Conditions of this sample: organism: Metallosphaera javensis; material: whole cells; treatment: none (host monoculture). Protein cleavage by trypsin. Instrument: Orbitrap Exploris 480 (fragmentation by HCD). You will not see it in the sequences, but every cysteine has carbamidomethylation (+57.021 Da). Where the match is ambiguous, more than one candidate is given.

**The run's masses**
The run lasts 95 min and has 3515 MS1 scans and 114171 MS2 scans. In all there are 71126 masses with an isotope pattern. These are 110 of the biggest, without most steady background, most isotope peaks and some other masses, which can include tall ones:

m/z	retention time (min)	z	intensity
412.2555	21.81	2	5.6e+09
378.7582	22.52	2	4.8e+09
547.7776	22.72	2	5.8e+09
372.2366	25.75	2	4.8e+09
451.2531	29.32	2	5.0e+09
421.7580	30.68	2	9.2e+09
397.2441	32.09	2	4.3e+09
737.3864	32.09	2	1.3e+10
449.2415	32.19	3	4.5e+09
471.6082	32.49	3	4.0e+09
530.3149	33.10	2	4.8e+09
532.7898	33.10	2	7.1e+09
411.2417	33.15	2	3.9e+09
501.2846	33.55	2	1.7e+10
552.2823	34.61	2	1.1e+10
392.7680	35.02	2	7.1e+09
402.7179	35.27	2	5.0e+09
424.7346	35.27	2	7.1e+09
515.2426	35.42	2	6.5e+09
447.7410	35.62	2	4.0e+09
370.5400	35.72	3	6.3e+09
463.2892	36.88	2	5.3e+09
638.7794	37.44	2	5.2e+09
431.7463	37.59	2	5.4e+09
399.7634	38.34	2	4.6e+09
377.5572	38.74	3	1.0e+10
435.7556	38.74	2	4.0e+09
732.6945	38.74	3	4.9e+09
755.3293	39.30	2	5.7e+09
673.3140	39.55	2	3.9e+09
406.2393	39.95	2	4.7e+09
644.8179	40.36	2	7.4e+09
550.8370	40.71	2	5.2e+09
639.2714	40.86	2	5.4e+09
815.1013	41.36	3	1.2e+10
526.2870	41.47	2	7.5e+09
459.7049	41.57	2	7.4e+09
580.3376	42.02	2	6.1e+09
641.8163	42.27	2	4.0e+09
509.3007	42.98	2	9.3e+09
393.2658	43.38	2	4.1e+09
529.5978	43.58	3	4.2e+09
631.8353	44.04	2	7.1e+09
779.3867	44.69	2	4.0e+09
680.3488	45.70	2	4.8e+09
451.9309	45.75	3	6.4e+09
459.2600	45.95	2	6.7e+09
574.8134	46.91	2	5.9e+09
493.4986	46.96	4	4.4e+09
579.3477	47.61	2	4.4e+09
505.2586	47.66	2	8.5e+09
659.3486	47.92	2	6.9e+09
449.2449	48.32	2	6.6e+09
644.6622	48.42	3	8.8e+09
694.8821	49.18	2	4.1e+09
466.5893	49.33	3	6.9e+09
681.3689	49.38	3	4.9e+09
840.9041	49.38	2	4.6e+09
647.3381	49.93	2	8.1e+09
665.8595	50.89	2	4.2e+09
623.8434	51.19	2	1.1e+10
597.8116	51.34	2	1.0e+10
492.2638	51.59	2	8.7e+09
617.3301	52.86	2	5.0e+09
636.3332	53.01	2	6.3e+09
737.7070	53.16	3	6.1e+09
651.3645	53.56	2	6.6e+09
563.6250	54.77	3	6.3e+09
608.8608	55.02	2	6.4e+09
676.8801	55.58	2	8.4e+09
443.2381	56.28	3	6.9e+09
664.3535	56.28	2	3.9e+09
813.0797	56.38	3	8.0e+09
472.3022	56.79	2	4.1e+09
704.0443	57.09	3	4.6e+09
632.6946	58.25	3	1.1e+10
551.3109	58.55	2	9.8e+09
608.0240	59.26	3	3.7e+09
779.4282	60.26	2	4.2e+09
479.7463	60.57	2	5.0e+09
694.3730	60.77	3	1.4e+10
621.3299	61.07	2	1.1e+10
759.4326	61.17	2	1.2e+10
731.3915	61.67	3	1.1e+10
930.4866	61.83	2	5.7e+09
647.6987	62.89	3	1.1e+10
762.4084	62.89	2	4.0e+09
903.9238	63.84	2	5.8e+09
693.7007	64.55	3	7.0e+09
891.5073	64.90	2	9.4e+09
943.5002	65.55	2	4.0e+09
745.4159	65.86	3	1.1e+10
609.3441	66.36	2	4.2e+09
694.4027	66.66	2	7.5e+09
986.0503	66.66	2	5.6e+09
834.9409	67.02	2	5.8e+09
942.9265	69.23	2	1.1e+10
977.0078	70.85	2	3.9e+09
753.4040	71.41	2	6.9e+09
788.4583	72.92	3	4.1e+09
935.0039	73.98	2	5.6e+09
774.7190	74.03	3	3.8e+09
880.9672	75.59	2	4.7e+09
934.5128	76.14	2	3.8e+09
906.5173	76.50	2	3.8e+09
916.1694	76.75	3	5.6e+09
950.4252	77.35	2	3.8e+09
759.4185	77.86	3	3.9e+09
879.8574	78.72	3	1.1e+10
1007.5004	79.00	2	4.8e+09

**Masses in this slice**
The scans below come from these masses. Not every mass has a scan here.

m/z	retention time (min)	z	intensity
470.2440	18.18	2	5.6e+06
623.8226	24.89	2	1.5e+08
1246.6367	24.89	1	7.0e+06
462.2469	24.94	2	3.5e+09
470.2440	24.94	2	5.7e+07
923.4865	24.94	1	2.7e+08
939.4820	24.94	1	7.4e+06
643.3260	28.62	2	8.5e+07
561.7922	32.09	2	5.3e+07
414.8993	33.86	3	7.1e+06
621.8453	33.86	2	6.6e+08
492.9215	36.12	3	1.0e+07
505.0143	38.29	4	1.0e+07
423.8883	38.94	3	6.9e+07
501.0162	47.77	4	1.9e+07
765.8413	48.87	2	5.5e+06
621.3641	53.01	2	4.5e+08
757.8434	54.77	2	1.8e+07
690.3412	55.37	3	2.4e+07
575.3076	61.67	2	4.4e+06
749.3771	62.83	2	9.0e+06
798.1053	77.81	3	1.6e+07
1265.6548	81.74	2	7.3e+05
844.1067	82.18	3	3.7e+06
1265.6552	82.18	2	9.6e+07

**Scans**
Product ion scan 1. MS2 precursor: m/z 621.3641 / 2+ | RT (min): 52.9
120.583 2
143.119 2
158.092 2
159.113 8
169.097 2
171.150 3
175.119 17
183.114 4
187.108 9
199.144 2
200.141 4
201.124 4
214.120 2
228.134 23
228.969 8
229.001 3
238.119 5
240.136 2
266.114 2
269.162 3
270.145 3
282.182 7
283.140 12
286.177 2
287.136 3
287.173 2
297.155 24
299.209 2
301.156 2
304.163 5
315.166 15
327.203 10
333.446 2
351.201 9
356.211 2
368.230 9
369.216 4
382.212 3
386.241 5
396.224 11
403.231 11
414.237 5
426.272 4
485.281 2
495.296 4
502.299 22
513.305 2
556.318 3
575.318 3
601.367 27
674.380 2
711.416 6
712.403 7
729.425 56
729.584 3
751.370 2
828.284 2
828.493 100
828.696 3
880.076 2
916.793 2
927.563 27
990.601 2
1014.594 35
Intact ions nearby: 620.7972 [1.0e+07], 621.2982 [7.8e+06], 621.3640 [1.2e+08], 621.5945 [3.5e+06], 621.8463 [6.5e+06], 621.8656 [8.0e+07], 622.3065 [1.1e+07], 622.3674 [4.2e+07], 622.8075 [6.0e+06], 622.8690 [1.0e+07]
Fragment ions: [(175.119, "y1"), (304.163, "y2"), (403.231, "y3"), (502.299, "y4"), (601.367, "y5"), (729.425, "y6"), (828.493, "y7"), (927.563, "y8"), (1014.594, "y9"), (228.134, "b3"), (315.166, "b4"), (414.237, "b5"), (513.305, "b6"), (158.092, "y1-NH3"), (287.136, "y2-NH3"), (711.416, "y6-H2O"), (712.403, "y6-NH3"), (356.211, "y6-H2O²⁺"), (297.155, "b4-H2O"), (396.224, "b5-H2O"), (495.296, "b6-H2O"), (200.141, "a3"), (287.173, "a4"), (386.241, "a5"), (159.113, "internal SV-CO"), (169.097, "internal SV-H2O"), (171.150, "internal VV-CO"), (183.114, "internal LS-H2O"), (187.108, "internal SV"), (199.144, "internal VV"), (201.124, "internal LS"), (286.177, "internal SVV"), (327.203, "internal VVQ"), (426.272, "internal VVQV")]
Matches: {"GGLSVVQVVVER": "99%"}

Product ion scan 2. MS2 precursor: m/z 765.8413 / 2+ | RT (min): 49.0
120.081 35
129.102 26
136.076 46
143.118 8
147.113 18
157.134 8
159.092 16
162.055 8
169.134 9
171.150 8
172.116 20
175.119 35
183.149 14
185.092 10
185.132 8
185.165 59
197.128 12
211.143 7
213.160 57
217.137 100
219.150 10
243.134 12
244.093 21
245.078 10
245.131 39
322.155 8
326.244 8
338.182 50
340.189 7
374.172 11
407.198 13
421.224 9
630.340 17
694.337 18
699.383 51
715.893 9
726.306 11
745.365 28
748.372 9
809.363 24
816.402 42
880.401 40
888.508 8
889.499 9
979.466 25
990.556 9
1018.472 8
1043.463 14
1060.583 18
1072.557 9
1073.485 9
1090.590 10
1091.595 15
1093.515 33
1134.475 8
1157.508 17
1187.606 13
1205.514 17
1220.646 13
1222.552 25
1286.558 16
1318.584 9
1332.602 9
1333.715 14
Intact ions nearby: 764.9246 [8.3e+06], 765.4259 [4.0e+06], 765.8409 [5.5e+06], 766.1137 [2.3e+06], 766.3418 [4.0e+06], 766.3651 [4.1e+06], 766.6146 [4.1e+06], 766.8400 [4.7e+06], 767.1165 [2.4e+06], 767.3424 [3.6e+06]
Fragment ions: [(175.119, "y1"), (322.155, "y2"), (421.224, "y3"), (694.337, "y5"), (809.363, "y6"), (880.401, "y7"), (1043.463, "y8"), (1157.508, "y9"), (1286.558, "y10"), (245.131, "b2"), (374.172, "b3"), (630.340, "y5-CH4SO"), (745.365, "y6-CH4SO"), (816.402, "y7-CH4SO"), (979.466, "y8-CH4SO"), (1093.515, "y9-CH4SO"), (1222.552, "y10-CH4SO"), (217.137, "a2"), (136.076, "Imm-Y")]
Matches: {"MLENYADCIVM(ox)R": "99%"}

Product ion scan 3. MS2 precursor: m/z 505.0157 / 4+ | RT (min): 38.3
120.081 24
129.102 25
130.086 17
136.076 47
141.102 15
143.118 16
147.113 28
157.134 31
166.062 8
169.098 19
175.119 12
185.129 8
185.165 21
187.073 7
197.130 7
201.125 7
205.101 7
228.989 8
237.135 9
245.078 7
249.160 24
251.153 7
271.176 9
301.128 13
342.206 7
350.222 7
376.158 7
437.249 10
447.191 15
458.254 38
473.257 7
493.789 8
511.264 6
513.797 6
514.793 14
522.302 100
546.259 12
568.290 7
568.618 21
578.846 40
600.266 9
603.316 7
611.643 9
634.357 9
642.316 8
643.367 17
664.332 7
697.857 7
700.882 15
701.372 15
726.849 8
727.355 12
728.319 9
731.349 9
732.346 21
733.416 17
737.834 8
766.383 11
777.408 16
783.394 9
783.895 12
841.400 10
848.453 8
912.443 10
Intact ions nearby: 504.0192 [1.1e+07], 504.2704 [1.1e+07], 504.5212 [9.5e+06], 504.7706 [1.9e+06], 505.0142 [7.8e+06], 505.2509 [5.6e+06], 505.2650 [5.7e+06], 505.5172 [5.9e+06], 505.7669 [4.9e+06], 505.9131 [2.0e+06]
Fragment ions: [(147.113, "y1"), (437.249, "y7²⁺"), (493.789, "y8²⁺"), (522.302, "y9²⁺"), (578.846, "y10²⁺"), (643.367, "y11²⁺"), (700.882, "y12²⁺"), (376.158, "b3"), (447.191, "b4"), (546.259, "b5"), (129.102, "y1-H2O"), (130.086, "y1-NH3"), (634.357, "y11-H2O²⁺"), (197.130, "b2-CH4SO")]
Matches: {"LM(ox)DAVADELGLGREEVRK": "99%"}

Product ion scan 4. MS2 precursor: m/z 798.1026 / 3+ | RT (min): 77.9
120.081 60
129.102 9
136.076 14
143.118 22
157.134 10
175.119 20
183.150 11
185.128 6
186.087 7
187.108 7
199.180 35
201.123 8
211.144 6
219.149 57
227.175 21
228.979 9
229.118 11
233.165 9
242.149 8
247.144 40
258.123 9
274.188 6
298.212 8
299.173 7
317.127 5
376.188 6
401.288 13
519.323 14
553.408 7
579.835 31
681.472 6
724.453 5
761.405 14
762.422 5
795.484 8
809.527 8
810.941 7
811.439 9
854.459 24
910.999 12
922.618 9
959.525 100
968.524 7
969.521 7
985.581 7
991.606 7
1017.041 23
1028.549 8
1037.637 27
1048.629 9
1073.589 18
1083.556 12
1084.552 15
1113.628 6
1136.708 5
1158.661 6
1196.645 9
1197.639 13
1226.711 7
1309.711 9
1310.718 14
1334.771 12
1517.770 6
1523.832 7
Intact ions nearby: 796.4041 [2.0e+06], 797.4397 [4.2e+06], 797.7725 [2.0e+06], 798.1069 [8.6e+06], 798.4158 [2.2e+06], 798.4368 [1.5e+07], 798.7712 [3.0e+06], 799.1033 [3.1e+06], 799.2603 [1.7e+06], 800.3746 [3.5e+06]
Fragment ions: [(175.119, "y1"), (401.288, "y3"), (1158.661, "y9"), (579.835, "y9²⁺"), (761.405, "y12²⁺"), (810.941, "y13²⁺"), (854.459, "y14²⁺"), (910.999, "y15²⁺"), (959.525, "y16²⁺"), (1017.041, "y17²⁺"), (1073.589, "y18²⁺"), (247.144, "b2"), (1028.549, "y8-NH3"), (219.149, "a2"), (183.150, "internal PL-CO"), (187.108, "internal SV"), (201.123, "internal LS"), (211.144, "internal PL"), (229.118, "internal ID"), (376.188, "internal FID"), (120.081, "Imm-F"), (811.439, "y13²⁺+i")]
Matches: {"VFIDPLSVFTDIPFREDIIR": "99%"}
Probably co-isolated: IIAIDENVNVLIDATSGVQHLR [z=3] - b2 227.175, b3 298.212, y9 968.524, y10 1083.556, y11 1196.645

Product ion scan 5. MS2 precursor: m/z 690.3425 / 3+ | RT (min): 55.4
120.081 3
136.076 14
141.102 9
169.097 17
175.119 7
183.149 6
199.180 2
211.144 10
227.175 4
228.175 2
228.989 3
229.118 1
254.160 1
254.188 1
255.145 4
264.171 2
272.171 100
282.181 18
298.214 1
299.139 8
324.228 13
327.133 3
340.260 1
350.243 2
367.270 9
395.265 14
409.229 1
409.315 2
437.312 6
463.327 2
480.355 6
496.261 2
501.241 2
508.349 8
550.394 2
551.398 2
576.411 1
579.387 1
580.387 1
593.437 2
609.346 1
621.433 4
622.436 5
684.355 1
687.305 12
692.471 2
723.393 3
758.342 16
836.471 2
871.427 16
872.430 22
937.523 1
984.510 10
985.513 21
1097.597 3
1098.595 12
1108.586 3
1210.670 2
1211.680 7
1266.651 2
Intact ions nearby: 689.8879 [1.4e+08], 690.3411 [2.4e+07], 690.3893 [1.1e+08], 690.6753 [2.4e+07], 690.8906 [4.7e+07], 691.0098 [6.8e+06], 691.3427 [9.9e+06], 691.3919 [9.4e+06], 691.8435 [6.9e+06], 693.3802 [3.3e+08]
Fragment ions: [(175.119, "y1"), (272.171, "y2"), (409.229, "y3"), (496.261, "y4"), (609.346, "y5"), (723.393, "y6"), (836.471, "y7"), (937.523, "y8"), (1108.586, "y10"), (1266.651, "y12"), (684.355, "y13²⁺"), (327.133, "b2"), (254.160, "y2-H2O"), (255.145, "y2-NH3"), (299.139, "a2"), (120.081, "Imm-F"), (136.076, "Imm-Y")]
Matches: {"YYLDFTGTGNTLNLSHPR": "99%"}
Probably co-isolated: APLLLLAGENDPR [z=2] - b2 169.097, b3 282.181, b4 395.265, y4 501.241, b5 508.349, b6 621.433, y6 687.305, b7 692.471, y7 758.342, y8 871.427, y9 984.510, y10 1097.597, y11 1210.670

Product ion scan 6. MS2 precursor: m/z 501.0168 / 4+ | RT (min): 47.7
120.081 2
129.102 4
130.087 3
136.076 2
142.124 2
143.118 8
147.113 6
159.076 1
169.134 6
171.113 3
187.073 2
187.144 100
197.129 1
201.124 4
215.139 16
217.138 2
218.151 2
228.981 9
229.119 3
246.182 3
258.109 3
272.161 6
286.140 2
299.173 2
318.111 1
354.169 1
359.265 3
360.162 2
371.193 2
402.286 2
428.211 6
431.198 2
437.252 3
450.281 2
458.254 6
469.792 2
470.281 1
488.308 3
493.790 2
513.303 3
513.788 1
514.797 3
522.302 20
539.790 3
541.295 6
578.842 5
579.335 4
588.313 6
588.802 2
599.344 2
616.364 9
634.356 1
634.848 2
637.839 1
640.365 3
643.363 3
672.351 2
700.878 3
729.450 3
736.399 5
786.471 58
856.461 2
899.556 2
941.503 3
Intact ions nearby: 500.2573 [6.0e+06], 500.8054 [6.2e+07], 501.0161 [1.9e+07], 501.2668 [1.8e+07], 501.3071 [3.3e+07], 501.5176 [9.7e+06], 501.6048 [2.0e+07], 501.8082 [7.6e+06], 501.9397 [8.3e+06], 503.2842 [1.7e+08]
Compared with scan 3, this peptide measures about 16.00 Da lighter. Shared peaks include that scan's y1, y7²⁺, y8²⁺, y9²⁺, y10²⁺, y11²⁺ and y12²⁺. Moved by the same mass: scan 3's b3 to 360.162, b4 to 431.198.
Fragment ions: [(147.113, "y1"), (402.286, "y3"), (437.252, "y7²⁺"), (493.790, "y8²⁺"), (522.302, "y9²⁺"), (578.842, "y10²⁺"), (643.363, "y11²⁺"), (700.878, "y12²⁺"), (736.399, "y13²⁺"), (360.162, "b3"), (431.198, "b4"), (129.102, "y1-H2O"), (130.087, "y1-NH3"), (856.461, "y7-NH3"), (513.303, "y9-H2O²⁺"), (513.788, "y9-NH3²⁺"), (634.356, "y11-H2O²⁺"), (634.848, "y11-NH3²⁺"), (217.138, "a2")]
Matches: {"LMDAVADELGLGREEVRK": "99%"}
Probably co-isolated: TLGIQELVK [z=2] - b2 215.139, y2 246.182, b3 272.161, y3 359.265, y4 488.308, y5 616.364, y6 729.450, y7 786.471, y8 899.556

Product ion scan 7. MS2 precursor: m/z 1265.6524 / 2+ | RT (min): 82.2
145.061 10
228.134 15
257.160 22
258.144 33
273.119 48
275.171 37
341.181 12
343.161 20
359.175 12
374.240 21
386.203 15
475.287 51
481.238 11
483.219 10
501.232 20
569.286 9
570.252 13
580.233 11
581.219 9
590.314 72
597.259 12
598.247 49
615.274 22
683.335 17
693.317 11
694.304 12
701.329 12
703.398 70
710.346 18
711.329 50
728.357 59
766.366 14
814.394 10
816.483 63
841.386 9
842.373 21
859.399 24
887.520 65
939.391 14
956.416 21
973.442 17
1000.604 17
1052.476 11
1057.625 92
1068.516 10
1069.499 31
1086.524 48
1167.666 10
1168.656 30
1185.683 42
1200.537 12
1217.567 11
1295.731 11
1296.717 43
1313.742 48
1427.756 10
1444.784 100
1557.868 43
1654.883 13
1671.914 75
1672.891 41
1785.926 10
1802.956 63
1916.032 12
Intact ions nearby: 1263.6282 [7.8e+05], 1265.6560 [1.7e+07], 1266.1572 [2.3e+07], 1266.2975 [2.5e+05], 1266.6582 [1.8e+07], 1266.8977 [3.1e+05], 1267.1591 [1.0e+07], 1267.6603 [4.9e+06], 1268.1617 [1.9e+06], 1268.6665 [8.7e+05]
Fragment ions: [(275.171, "y2"), (374.240, "y3"), (475.287, "y4"), (590.314, "y5"), (703.398, "y6"), (816.483, "y7"), (887.520, "y8"), (1000.604, "y9"), (1057.625, "y10"), (1185.683, "y11"), (1313.742, "y12"), (1444.784, "y13"), (1557.868, "y14"), (1671.914, "y15"), (1802.956, "y16"), (1916.032, "y17"), (145.061, "b2"), (273.119, "b3"), (386.203, "b4"), (501.232, "b5"), (615.274, "b6"), (728.357, "b7"), (859.399, "b8"), (973.442, "b9"), (1086.524, "b10"), (1217.567, "b11"), (257.160, "y2-H2O"), (258.144, "y2-NH3"), (1167.666, "y11-H2O"), (1168.656, "y11-NH3"), (1295.731, "y12-H2O"), (1296.717, "y12-NH3"), (1427.756, "y13-NH3"), (1654.883, "y15-NH3"), (1785.926, "y16-NH3"), (483.219, "b5-H2O"), (597.259, "b6-H2O"), (598.247, "b6-NH3"), (710.346, "b7-H2O"), (711.329, "b7-NH3"), (841.386, "b8-H2O"), (842.373, "b8-NH3"), (956.416, "b9-NH3"), (1068.516, "b10-H2O"), (1069.499, "b10-NH3"), (1200.537, "b11-NH3"), (228.134, "internal NL"), (343.161, "internal LDN"), (359.175, "internal NLM")]
Matches: {"SGQLDNLMNLMQQGLALLDTVQK": "99%"}

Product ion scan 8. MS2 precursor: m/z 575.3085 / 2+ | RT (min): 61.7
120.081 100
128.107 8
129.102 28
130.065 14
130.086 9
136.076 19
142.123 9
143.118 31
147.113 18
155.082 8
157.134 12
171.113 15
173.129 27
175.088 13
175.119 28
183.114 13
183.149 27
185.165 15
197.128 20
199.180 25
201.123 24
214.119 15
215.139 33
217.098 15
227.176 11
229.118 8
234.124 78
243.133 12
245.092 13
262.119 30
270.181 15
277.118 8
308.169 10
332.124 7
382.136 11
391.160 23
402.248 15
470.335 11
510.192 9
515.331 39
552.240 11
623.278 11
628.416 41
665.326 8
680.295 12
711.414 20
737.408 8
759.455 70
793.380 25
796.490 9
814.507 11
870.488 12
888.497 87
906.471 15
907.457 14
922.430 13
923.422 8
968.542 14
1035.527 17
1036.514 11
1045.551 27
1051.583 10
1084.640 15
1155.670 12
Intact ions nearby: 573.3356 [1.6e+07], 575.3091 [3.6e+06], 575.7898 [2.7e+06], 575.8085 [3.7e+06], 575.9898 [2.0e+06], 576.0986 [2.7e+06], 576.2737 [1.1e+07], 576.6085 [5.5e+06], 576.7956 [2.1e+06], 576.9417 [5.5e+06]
Fragment ions: [(175.119, "y1"), (402.248, "y3"), (515.331, "y4"), (628.416, "y5"), (759.455, "y6"), (888.497, "y7"), (262.119, "b2"), (391.160, "b3"), (870.488, "y7-H2O"), (245.092, "b2-NH3"), (234.124, "a2"), (199.180, "internal II-CO"), (227.176, "internal II"), (277.118, "internal FE"), (120.081, "Imm-F")]
Matches: {"NFEMIINLR": "99%"}

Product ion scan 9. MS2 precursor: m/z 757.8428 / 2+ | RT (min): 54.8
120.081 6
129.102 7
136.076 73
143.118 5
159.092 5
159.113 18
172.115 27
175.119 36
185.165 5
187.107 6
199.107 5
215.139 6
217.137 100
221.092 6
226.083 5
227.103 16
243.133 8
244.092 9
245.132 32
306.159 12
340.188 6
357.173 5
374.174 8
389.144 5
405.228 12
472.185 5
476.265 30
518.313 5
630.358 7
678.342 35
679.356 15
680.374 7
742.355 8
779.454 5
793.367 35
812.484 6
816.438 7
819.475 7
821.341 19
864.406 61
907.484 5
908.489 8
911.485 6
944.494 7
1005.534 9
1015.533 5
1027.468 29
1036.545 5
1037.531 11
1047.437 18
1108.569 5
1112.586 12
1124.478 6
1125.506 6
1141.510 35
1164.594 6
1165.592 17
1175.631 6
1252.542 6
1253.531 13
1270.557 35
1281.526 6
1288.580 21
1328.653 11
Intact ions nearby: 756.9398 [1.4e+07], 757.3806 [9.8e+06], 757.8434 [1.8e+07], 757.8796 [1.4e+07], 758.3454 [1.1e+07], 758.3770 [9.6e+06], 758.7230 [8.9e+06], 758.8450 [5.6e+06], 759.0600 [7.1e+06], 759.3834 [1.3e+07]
Relative to scan 2, this peptide measures about 16.00 Da lighter. The peaks in common include scan 2's b2, b3 and y1. Shifted by that mass: that scan's y2 to 306.159, y3 to 405.228, y5 to 678.342, y6 to 793.367, y7 to 864.406.
Fragment ions: [(175.119, "y1"), (306.159, "y2"), (405.228, "y3"), (518.313, "y4"), (678.342, "y5"), (793.367, "y6"), (864.406, "y7"), (1027.468, "y8"), (1141.510, "y9"), (1270.557, "y10"), (245.132, "b2"), (374.174, "b3"), (1124.478, "y9-NH3"), (1252.542, "y10-H2O"), (1253.531, "y10-NH3"), (217.137, "a2"), (215.139, "internal LE-CO"), (226.083, "internal EN-H2O"), (243.133, "internal LE"), (244.092, "internal EN"), (136.076, "Imm-Y")]
Matches: {"MLENYADCIVMR": "99%"}

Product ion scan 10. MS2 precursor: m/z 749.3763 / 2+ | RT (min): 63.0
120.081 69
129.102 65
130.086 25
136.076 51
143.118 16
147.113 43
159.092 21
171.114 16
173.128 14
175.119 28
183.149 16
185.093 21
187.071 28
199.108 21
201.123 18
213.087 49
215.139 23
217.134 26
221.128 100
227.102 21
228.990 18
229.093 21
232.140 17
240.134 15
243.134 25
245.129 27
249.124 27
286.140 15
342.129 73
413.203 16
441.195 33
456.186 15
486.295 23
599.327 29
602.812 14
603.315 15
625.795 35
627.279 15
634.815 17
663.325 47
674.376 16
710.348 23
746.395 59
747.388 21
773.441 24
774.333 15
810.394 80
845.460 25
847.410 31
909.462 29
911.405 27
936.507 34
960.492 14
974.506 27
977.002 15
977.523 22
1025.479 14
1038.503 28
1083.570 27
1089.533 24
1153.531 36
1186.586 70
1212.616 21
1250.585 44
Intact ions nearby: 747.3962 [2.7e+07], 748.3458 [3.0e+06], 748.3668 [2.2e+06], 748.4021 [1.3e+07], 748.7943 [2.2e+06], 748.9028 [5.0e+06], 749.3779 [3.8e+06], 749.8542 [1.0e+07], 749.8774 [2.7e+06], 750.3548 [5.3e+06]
Fragment ions: [(147.113, "y1"), (674.376, "y6"), (773.441, "y7"), (936.507, "y8"), (1083.570, "y9"), (1212.616, "y10"), (187.071, "b2"), (286.140, "b3"), (129.102, "y1-H2O"), (130.086, "y1-NH3"), (120.081, "Imm-F"), (136.076, "Imm-Y")]
Matches: {"EGVEFYVD(me)EVGLK": "55%", "EGVEFYVDE(me)VGLK": "30%"}
Same sequence; the site is what is uncertain.

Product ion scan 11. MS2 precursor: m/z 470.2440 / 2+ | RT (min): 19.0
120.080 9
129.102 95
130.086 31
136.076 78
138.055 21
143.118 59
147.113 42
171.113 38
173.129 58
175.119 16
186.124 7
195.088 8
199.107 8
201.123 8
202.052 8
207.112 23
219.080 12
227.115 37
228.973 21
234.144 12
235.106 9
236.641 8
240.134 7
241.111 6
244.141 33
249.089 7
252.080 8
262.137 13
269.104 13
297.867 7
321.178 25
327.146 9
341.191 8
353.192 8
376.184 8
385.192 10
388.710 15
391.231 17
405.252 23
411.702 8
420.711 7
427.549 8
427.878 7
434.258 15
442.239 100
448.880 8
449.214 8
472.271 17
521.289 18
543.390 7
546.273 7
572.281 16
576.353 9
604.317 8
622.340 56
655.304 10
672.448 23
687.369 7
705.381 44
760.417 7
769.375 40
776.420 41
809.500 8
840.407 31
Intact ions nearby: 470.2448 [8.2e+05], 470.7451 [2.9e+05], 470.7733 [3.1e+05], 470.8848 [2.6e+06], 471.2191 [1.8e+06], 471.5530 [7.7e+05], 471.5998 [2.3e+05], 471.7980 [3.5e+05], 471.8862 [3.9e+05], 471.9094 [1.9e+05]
Fragment ions: [(147.113, "y1"), (234.144, "y2"), (321.178, "y3"), (434.258, "y4"), (521.289, "y5"), (622.340, "y6"), (769.375, "y7"), (385.192, "y7²⁺"), (840.407, "y8"), (420.711, "y8²⁺"), (171.113, "b2"), (129.102, "y1-H2O"), (130.086, "y1-NH3"), (705.381, "y7-CH4SO"), (353.192, "y7-CH4SO²⁺"), (376.184, "y7-H2O²⁺"), (776.420, "y8-CH4SO"), (388.710, "y8-CH4SO²⁺"), (411.702, "y8-H2O²⁺"), (143.118, "a2")]
Matches: {"VAM(ox)TSLSSK": "99%"}

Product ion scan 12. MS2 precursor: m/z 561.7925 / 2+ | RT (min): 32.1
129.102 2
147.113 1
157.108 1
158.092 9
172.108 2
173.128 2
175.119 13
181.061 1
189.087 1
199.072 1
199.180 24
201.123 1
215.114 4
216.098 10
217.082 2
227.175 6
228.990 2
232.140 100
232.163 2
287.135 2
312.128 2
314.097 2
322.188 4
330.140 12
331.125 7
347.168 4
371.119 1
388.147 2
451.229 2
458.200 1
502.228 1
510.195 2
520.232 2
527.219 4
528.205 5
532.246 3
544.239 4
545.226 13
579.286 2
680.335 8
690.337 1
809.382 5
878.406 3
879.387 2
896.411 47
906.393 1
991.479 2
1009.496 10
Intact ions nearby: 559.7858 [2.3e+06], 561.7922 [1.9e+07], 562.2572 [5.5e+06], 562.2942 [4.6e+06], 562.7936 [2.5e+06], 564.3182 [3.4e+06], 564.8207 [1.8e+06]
Fragment ions: [(175.119, "y1"), (322.188, "y2"), (451.229, "y3"), (579.286, "y4"), (680.335, "y5"), (809.382, "y6"), (896.411, "y7"), (1009.496, "y8"), (227.175, "b2"), (157.108, "y1-H2O"), (158.092, "y1-NH3"), (878.406, "y7-H2O"), (879.387, "y7-NH3"), (991.479, "y8-H2O"), (199.180, "a2"), (173.128, "internal LS-CO"), (189.087, "internal SE-CO"), (199.072, "internal SE-H2O"), (201.123, "internal LS"), (217.082, "internal SE")]
Matches: {"ILSETQEFR": "99%"}

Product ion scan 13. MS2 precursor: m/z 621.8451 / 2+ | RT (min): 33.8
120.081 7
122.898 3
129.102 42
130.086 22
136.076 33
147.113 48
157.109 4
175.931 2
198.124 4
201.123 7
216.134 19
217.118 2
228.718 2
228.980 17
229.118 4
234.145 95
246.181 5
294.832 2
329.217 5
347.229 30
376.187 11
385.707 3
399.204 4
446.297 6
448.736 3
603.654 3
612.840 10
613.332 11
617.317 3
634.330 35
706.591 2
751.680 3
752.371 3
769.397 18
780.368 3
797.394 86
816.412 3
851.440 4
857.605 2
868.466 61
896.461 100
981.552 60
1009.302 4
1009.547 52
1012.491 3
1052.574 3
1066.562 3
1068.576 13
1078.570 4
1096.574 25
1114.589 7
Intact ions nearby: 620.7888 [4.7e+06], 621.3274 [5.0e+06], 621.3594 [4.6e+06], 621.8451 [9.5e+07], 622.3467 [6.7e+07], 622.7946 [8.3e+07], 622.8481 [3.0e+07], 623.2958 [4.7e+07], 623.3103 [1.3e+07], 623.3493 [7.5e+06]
Fragment ions: [(147.113, "y1"), (234.145, "y2"), (347.229, "y3"), (446.297, "y4"), (634.330, "b6"), (797.394, "b7"), (399.204, "b7²⁺"), (896.461, "b8"), (448.736, "b8²⁺"), (1009.547, "b9"), (1096.574, "b10"), (129.102, "y1-H2O"), (130.086, "y1-NH3"), (216.134, "y2-H2O"), (217.118, "y2-NH3"), (329.217, "y3-H2O"), (1068.576, "y10-H2O"), (780.368, "b7-NH3"), (1078.570, "b10-H2O"), (769.397, "a7"), (868.466, "a8"), (981.552, "a9"), (612.840, "prec-H2O²⁺"), (613.332, "prec-NH3²⁺"), (201.123, "internal LS"), (136.076, "Imm-Y")]
Matches: {"RLSYGGYVLSK": "99%"}

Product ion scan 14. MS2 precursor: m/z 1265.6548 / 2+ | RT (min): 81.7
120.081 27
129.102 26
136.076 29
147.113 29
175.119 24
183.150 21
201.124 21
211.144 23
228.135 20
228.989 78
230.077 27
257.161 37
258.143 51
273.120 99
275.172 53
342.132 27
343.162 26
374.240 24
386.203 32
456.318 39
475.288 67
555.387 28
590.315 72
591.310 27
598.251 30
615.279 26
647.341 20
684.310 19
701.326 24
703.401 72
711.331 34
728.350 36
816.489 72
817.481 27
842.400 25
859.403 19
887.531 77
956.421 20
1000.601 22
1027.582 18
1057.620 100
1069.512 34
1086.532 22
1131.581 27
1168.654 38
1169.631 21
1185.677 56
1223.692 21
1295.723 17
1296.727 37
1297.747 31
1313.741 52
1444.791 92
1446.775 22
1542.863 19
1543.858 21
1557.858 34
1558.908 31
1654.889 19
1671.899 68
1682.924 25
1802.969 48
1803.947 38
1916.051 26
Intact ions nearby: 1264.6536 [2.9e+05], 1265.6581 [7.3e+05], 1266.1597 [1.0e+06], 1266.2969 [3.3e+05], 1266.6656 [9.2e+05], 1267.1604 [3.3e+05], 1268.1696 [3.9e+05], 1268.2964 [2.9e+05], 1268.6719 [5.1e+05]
Same precursor as scan 7 and at about the same time. The peaks in common include scan 7's y10, y11, y12, y13, y14, y15, y16 and y17.
Fragment ions: [(147.113, "y1"), (275.172, "y2"), (374.240, "y3"), (475.288, "y4"), (590.315, "y5"), (703.401, "y6"), (816.489, "y7"), (887.531, "y8"), (1000.601, "y9"), (1057.620, "y10"), (1185.677, "y11"), (1313.741, "y12"), (1444.791, "y13"), (1557.858, "y14"), (1671.899, "y15"), (1802.969, "y16"), (1916.051, "y17"), (273.120, "b3"), (386.203, "b4"), (615.279, "b6"), (728.350, "b7"), (859.403, "b8"), (1086.532, "b10"), (129.102, "y1-H2O"), (257.161, "y2-H2O"), (258.143, "y2-NH3"), (1168.654, "y11-NH3"), (1295.723, "y12-H2O"), (1296.727, "y12-NH3"), (1654.889, "y15-NH3"), (598.251, "b6-NH3"), (711.331, "b7-NH3"), (956.421, "b9-NH3"), (1069.512, "b10-NH3"), (201.124, "internal TV"), (228.135, "internal NL"), (230.077, "internal DN"), (343.162, "internal LDN")]
Matches: {"SGQLDNLMNLMQQGLALLDTVQK": "99%"}

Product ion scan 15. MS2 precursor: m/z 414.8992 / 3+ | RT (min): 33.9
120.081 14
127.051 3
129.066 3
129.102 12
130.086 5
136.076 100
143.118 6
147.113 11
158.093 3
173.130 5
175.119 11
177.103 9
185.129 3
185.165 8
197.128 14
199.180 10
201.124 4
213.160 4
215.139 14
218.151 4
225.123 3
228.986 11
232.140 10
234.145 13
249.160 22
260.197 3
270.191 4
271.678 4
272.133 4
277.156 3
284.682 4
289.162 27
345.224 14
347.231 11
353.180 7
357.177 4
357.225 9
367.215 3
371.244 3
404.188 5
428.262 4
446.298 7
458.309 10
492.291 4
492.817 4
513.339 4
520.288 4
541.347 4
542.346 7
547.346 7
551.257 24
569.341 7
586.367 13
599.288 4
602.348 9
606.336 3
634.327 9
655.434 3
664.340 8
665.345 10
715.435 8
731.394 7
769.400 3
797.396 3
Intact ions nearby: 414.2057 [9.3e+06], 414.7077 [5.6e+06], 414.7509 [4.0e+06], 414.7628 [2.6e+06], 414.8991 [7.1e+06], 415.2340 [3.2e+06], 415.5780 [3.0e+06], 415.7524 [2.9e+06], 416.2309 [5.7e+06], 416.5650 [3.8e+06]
Same neutral mass as scan 13, at another charge and at about the same time. The peaks in common include that scan's b6, b7, y1, y2, y3 and y4.
Fragment ions: [(147.113, "y1"), (234.145, "y2"), (347.231, "y3"), (446.298, "y4"), (270.191, "b2"), (357.225, "b3"), (520.288, "b4"), (289.162, "b5²⁺"), (634.327, "b6"), (797.396, "b7"), (129.102, "y1-H2O"), (130.086, "y1-NH3"), (215.139, "y4-NH3²⁺"), (492.291, "a4"), (606.336, "a6"), (769.400, "a7"), (136.076, "Imm-Y")]
Matches: {"RLSYGGYVLSK": "99%"}

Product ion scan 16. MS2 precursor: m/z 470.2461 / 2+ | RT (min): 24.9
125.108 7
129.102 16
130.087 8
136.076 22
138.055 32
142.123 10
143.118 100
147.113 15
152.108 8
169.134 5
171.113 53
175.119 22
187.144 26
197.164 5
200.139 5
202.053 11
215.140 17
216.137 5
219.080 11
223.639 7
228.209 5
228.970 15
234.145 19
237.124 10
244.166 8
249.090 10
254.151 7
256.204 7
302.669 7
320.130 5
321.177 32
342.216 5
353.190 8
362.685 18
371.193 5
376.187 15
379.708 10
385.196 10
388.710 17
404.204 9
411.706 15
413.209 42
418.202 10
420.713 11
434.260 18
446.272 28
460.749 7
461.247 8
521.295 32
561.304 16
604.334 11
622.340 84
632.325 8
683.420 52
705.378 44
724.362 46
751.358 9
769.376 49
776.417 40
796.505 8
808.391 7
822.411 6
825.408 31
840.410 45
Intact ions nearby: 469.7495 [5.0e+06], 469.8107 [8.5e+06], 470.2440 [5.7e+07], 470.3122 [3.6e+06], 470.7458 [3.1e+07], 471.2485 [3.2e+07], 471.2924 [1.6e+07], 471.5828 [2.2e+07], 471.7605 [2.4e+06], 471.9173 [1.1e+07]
Same precursor as scan 11, but 6 min later. The peaks in common include scan 11's y3, y4, y5, y6, y7, y7²⁺, y8 and y8²⁺.
Fragment ions: [(147.113, "y1"), (234.145, "y2"), (321.177, "y3"), (434.260, "y4"), (521.295, "y5"), (622.340, "y6"), (769.376, "y7"), (385.196, "y7²⁺"), (840.410, "y8"), (420.713, "y8²⁺"), (171.113, "b2"), (129.102, "y1-H2O"), (130.087, "y1-NH3"), (216.137, "y2-H2O"), (604.334, "y6-H2O"), (302.669, "y6-H2O²⁺"), (705.378, "y7-CH4SO"), (751.358, "y7-H2O"), (353.190, "y7-CH4SO²⁺"), (376.187, "y7-H2O²⁺"), (776.417, "y8-CH4SO"), (822.411, "y8-H2O"), (388.710, "y8-CH4SO²⁺"), (411.706, "y8-H2O²⁺"), (254.151, "b3-CH4SO"), (143.118, "a2"), (461.247, "prec-H2O²⁺"), (219.080, "internal AM(ox)"), (249.090, "internal M(ox)T"), (320.130, "internal AM(ox)T")]
Matches: {"VAM(ox)TSLSSK": "99%"}

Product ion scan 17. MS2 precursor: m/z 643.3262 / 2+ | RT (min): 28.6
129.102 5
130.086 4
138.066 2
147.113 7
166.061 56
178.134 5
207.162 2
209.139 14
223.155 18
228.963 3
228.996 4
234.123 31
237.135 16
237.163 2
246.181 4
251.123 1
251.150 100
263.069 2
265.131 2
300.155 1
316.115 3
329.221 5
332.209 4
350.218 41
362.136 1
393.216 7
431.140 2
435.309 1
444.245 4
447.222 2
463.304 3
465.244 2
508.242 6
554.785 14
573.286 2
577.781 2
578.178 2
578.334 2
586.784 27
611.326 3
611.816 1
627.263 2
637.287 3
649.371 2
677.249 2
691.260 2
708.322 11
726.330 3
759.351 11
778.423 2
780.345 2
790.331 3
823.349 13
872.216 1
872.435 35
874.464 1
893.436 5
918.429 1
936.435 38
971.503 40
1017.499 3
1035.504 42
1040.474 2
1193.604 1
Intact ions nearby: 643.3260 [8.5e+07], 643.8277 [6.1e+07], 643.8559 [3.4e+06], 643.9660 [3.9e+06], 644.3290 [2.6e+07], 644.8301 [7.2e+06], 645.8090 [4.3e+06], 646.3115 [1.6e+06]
Fragment ions: nothing assigned
Matches: no peptide assigned

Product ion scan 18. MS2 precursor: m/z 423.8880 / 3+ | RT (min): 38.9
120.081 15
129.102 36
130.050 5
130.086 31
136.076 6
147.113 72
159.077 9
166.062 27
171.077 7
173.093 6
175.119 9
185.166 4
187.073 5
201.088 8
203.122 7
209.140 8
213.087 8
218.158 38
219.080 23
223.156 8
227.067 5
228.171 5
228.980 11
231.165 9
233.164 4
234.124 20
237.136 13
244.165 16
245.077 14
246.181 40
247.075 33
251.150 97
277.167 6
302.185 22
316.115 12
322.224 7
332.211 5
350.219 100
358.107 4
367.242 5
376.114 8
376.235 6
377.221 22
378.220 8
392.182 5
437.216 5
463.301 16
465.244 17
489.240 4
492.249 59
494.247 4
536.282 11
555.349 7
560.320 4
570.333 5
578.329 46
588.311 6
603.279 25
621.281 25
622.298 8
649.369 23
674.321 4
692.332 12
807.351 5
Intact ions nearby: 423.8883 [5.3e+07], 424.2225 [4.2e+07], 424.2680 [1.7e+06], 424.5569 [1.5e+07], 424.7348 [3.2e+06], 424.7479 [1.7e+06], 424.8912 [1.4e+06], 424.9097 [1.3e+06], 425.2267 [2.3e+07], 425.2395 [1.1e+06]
Fragment ions: nothing assigned
Matches: no peptide assigned

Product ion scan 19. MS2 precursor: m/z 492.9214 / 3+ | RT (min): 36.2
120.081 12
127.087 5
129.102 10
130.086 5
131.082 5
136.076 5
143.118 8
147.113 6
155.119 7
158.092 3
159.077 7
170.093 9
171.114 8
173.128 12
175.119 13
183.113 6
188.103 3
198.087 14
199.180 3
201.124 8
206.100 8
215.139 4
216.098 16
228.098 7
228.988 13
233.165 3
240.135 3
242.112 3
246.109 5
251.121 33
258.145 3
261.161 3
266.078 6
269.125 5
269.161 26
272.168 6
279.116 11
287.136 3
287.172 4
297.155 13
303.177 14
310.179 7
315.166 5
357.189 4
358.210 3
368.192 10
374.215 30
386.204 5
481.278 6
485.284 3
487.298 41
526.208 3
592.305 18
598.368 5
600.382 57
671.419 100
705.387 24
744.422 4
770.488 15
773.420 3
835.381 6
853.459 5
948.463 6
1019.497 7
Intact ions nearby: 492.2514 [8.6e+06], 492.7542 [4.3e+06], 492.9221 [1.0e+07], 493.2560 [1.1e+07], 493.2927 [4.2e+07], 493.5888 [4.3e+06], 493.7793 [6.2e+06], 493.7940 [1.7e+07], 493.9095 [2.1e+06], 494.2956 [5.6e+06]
Fragment ions: [(147.113, "y1"), (310.179, "y2"), (835.381, "y6"), (948.463, "y7"), (1019.497, "y8"), (201.124, "b2"), (129.102, "y1-H2O"), (130.086, "y1-NH3"), (183.113, "b2-H2O"), (173.128, "a2"), (136.076, "Imm-Y")]
Matches: {"ISSAVAICHLDYK": "90%"}
Probably co-isolated: GGTVALLAGAR [z=2] - y1 175.119, b3 216.098, y3 303.177, b4 315.166, y4 374.215, b5 386.204, y5 487.298, y6 600.382, y7 671.419, y8 770.488

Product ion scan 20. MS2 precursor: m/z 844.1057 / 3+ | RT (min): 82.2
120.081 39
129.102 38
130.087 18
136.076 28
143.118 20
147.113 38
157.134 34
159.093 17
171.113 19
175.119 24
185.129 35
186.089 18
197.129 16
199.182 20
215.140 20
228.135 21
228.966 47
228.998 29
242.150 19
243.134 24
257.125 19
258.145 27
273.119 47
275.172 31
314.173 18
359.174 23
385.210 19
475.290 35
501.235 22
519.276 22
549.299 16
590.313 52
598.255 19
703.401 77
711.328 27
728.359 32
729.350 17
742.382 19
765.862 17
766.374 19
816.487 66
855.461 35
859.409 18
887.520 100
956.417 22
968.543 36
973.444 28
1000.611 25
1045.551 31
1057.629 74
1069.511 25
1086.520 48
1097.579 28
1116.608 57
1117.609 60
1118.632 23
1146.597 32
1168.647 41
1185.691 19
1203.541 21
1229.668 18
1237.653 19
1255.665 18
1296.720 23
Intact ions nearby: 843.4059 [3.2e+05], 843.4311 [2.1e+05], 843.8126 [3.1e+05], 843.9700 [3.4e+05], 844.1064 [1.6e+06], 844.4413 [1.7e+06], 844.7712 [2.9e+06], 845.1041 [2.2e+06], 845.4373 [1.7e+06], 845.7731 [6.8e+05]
Same neutral mass as scan 14, in a different charge state and at about the same time. Shared peaks include scan 14's y4, y5, y6, y7, y8, y9, y10 and y11.
Fragment ions: [(147.113, "y1"), (275.172, "y2"), (475.290, "y4"), (590.313, "y5"), (703.401, "y6"), (816.487, "y7"), (887.520, "y8"), (1000.611, "y9"), (1057.629, "y10"), (1185.691, "y11"), (273.119, "b3"), (501.235, "b5"), (728.359, "b7"), (859.409, "b8"), (973.444, "b9"), (1086.520, "b10"), (129.102, "y1-H2O"), (130.087, "y1-NH3"), (258.145, "y2-NH3"), (1168.647, "y11-NH3"), (1296.720, "y12-NH3"), (598.255, "b6-NH3"), (711.328, "b7-NH3"), (956.417, "b9-NH3"), (1069.511, "b10-NH3"), (143.118, "internal GL-CO"), (157.134, "internal LA-CO"), (171.113, "internal GL"), (185.129, "internal LA"), (186.089, "internal GQ"), (228.135, "internal NL"), (242.150, "internal QL"), (257.125, "internal QQ"), (359.174, "internal NLM")]
Matches: {"SGQLDNLMNLMQQGLALLDTVQK": "99%"}
Probably co-isolated: VIREEDLLEASMTGDLQLSVADK [z=3] - y5 519.276, b7 855.461, b8 968.543, y10 1045.551, y11 1146.597, b11 1255.665

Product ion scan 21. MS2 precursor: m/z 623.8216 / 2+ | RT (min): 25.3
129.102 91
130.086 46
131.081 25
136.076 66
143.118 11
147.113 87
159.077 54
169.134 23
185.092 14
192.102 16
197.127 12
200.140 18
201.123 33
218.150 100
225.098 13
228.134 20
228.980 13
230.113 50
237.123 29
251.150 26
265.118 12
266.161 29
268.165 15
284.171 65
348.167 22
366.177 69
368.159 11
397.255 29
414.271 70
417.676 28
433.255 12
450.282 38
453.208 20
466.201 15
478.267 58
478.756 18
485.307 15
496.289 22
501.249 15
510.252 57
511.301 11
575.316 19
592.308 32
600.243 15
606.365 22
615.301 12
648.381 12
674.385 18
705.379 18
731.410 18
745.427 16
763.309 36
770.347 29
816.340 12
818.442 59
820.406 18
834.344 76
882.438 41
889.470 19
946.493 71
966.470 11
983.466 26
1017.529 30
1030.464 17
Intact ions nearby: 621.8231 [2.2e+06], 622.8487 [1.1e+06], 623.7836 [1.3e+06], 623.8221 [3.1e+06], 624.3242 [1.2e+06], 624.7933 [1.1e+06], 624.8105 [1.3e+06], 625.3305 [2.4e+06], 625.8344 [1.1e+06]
Fragment ions: [(575.316, "y5"), (674.385, "y6"), (745.427, "y7"), (889.470, "y9"), (946.493, "y10"), (1017.529, "y11"), (159.077, "b2"), (230.113, "b3"), (131.081, "a2"), (615.301, "prec-NH3²⁺")]
Matches: {"SAAAGGSAVIEASR": "99%"}
Probably co-isolated: DLHSM(ox)YAPVAK [z=2] - y1 147.113, y2 218.150, b3 366.177, y4 414.271, b4 453.208, y5 485.307, b5 600.243, b6 763.309, b7 834.344, y8 882.438, b9 1030.464

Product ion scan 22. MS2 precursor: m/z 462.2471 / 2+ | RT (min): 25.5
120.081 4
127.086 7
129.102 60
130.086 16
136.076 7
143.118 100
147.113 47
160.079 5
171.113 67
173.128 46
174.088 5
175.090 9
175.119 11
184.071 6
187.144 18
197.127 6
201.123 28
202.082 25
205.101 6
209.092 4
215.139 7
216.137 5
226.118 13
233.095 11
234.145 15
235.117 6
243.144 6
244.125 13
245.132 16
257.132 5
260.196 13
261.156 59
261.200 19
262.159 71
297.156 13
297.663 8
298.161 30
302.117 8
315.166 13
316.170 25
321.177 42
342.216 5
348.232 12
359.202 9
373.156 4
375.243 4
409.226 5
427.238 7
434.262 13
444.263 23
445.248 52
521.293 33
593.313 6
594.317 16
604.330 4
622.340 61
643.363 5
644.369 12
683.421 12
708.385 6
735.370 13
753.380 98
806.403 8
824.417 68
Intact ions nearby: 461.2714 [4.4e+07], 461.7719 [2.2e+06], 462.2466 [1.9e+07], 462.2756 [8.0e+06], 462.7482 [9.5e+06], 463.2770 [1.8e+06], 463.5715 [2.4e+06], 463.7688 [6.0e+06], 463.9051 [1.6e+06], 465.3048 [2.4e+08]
Compared with scan 11, the neutral mass is about 15.99 Da lighter. Shared peaks include scan 11's b2, y1, y2, y3, y4, y5 and y6. Moved by the same mass: scan 11's y7 to 753.380, y8 to 824.417.
Fragment ions: [(147.113, "y1"), (234.145, "y2"), (321.177, "y3"), (434.262, "y4"), (521.293, "y5"), (622.340, "y6"), (753.380, "y7"), (824.417, "y8"), (171.113, "b2"), (129.102, "y1-H2O"), (130.086, "y1-NH3"), (216.137, "y2-H2O"), (604.330, "y6-H2O"), (735.370, "y7-H2O"), (806.403, "y8-H2O"), (143.118, "a2"), (173.128, "internal SL-CO"), (201.123, "internal SL"), (205.101, "internal MT-CO"), (233.095, "internal MT")]
Matches: {"VAMTSLSSK": "99%"}

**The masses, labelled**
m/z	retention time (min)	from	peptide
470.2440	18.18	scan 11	VAM(ox)TSLSSK
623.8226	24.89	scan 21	SAAAGGSAVIEASR
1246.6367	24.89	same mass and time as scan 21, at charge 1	SAAAGGSAVIEASR
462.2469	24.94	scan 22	VAMTSLSSK
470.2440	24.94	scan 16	VAM(ox)TSLSSK
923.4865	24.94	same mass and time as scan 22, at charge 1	VAMTSLSSK
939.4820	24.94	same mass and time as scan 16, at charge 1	VAM(ox)TSLSSK
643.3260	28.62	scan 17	unknown
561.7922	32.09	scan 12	ILSETQEFR
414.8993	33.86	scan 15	RLSYGGYVLSK
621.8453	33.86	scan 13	RLSYGGYVLSK
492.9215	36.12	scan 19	ISSAVAICHLDYK
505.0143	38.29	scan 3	LM(ox)DAVADELGLGREEVRK
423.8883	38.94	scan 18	unknown
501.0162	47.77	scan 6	LMDAVADELGLGREEVRK
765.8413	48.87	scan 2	MLENYADCIVM(ox)R
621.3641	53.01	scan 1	GGLSVVQVVVER
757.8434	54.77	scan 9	MLENYADCIVMR
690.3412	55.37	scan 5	YYLDFTGTGNTLNLSHPR
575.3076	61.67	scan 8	NFEMIINLR
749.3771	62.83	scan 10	EGVEFYVD(me)EVGLK (site uncertain)
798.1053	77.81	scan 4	VFIDPLSVFTDIPFREDIIR
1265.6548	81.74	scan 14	SGQLDNLMNLMQQGLALLDTVQK
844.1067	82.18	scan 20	SGQLDNLMNLMQQGLALLDTVQK
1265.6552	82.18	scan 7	SGQLDNLMNLMQQGLALLDTVQK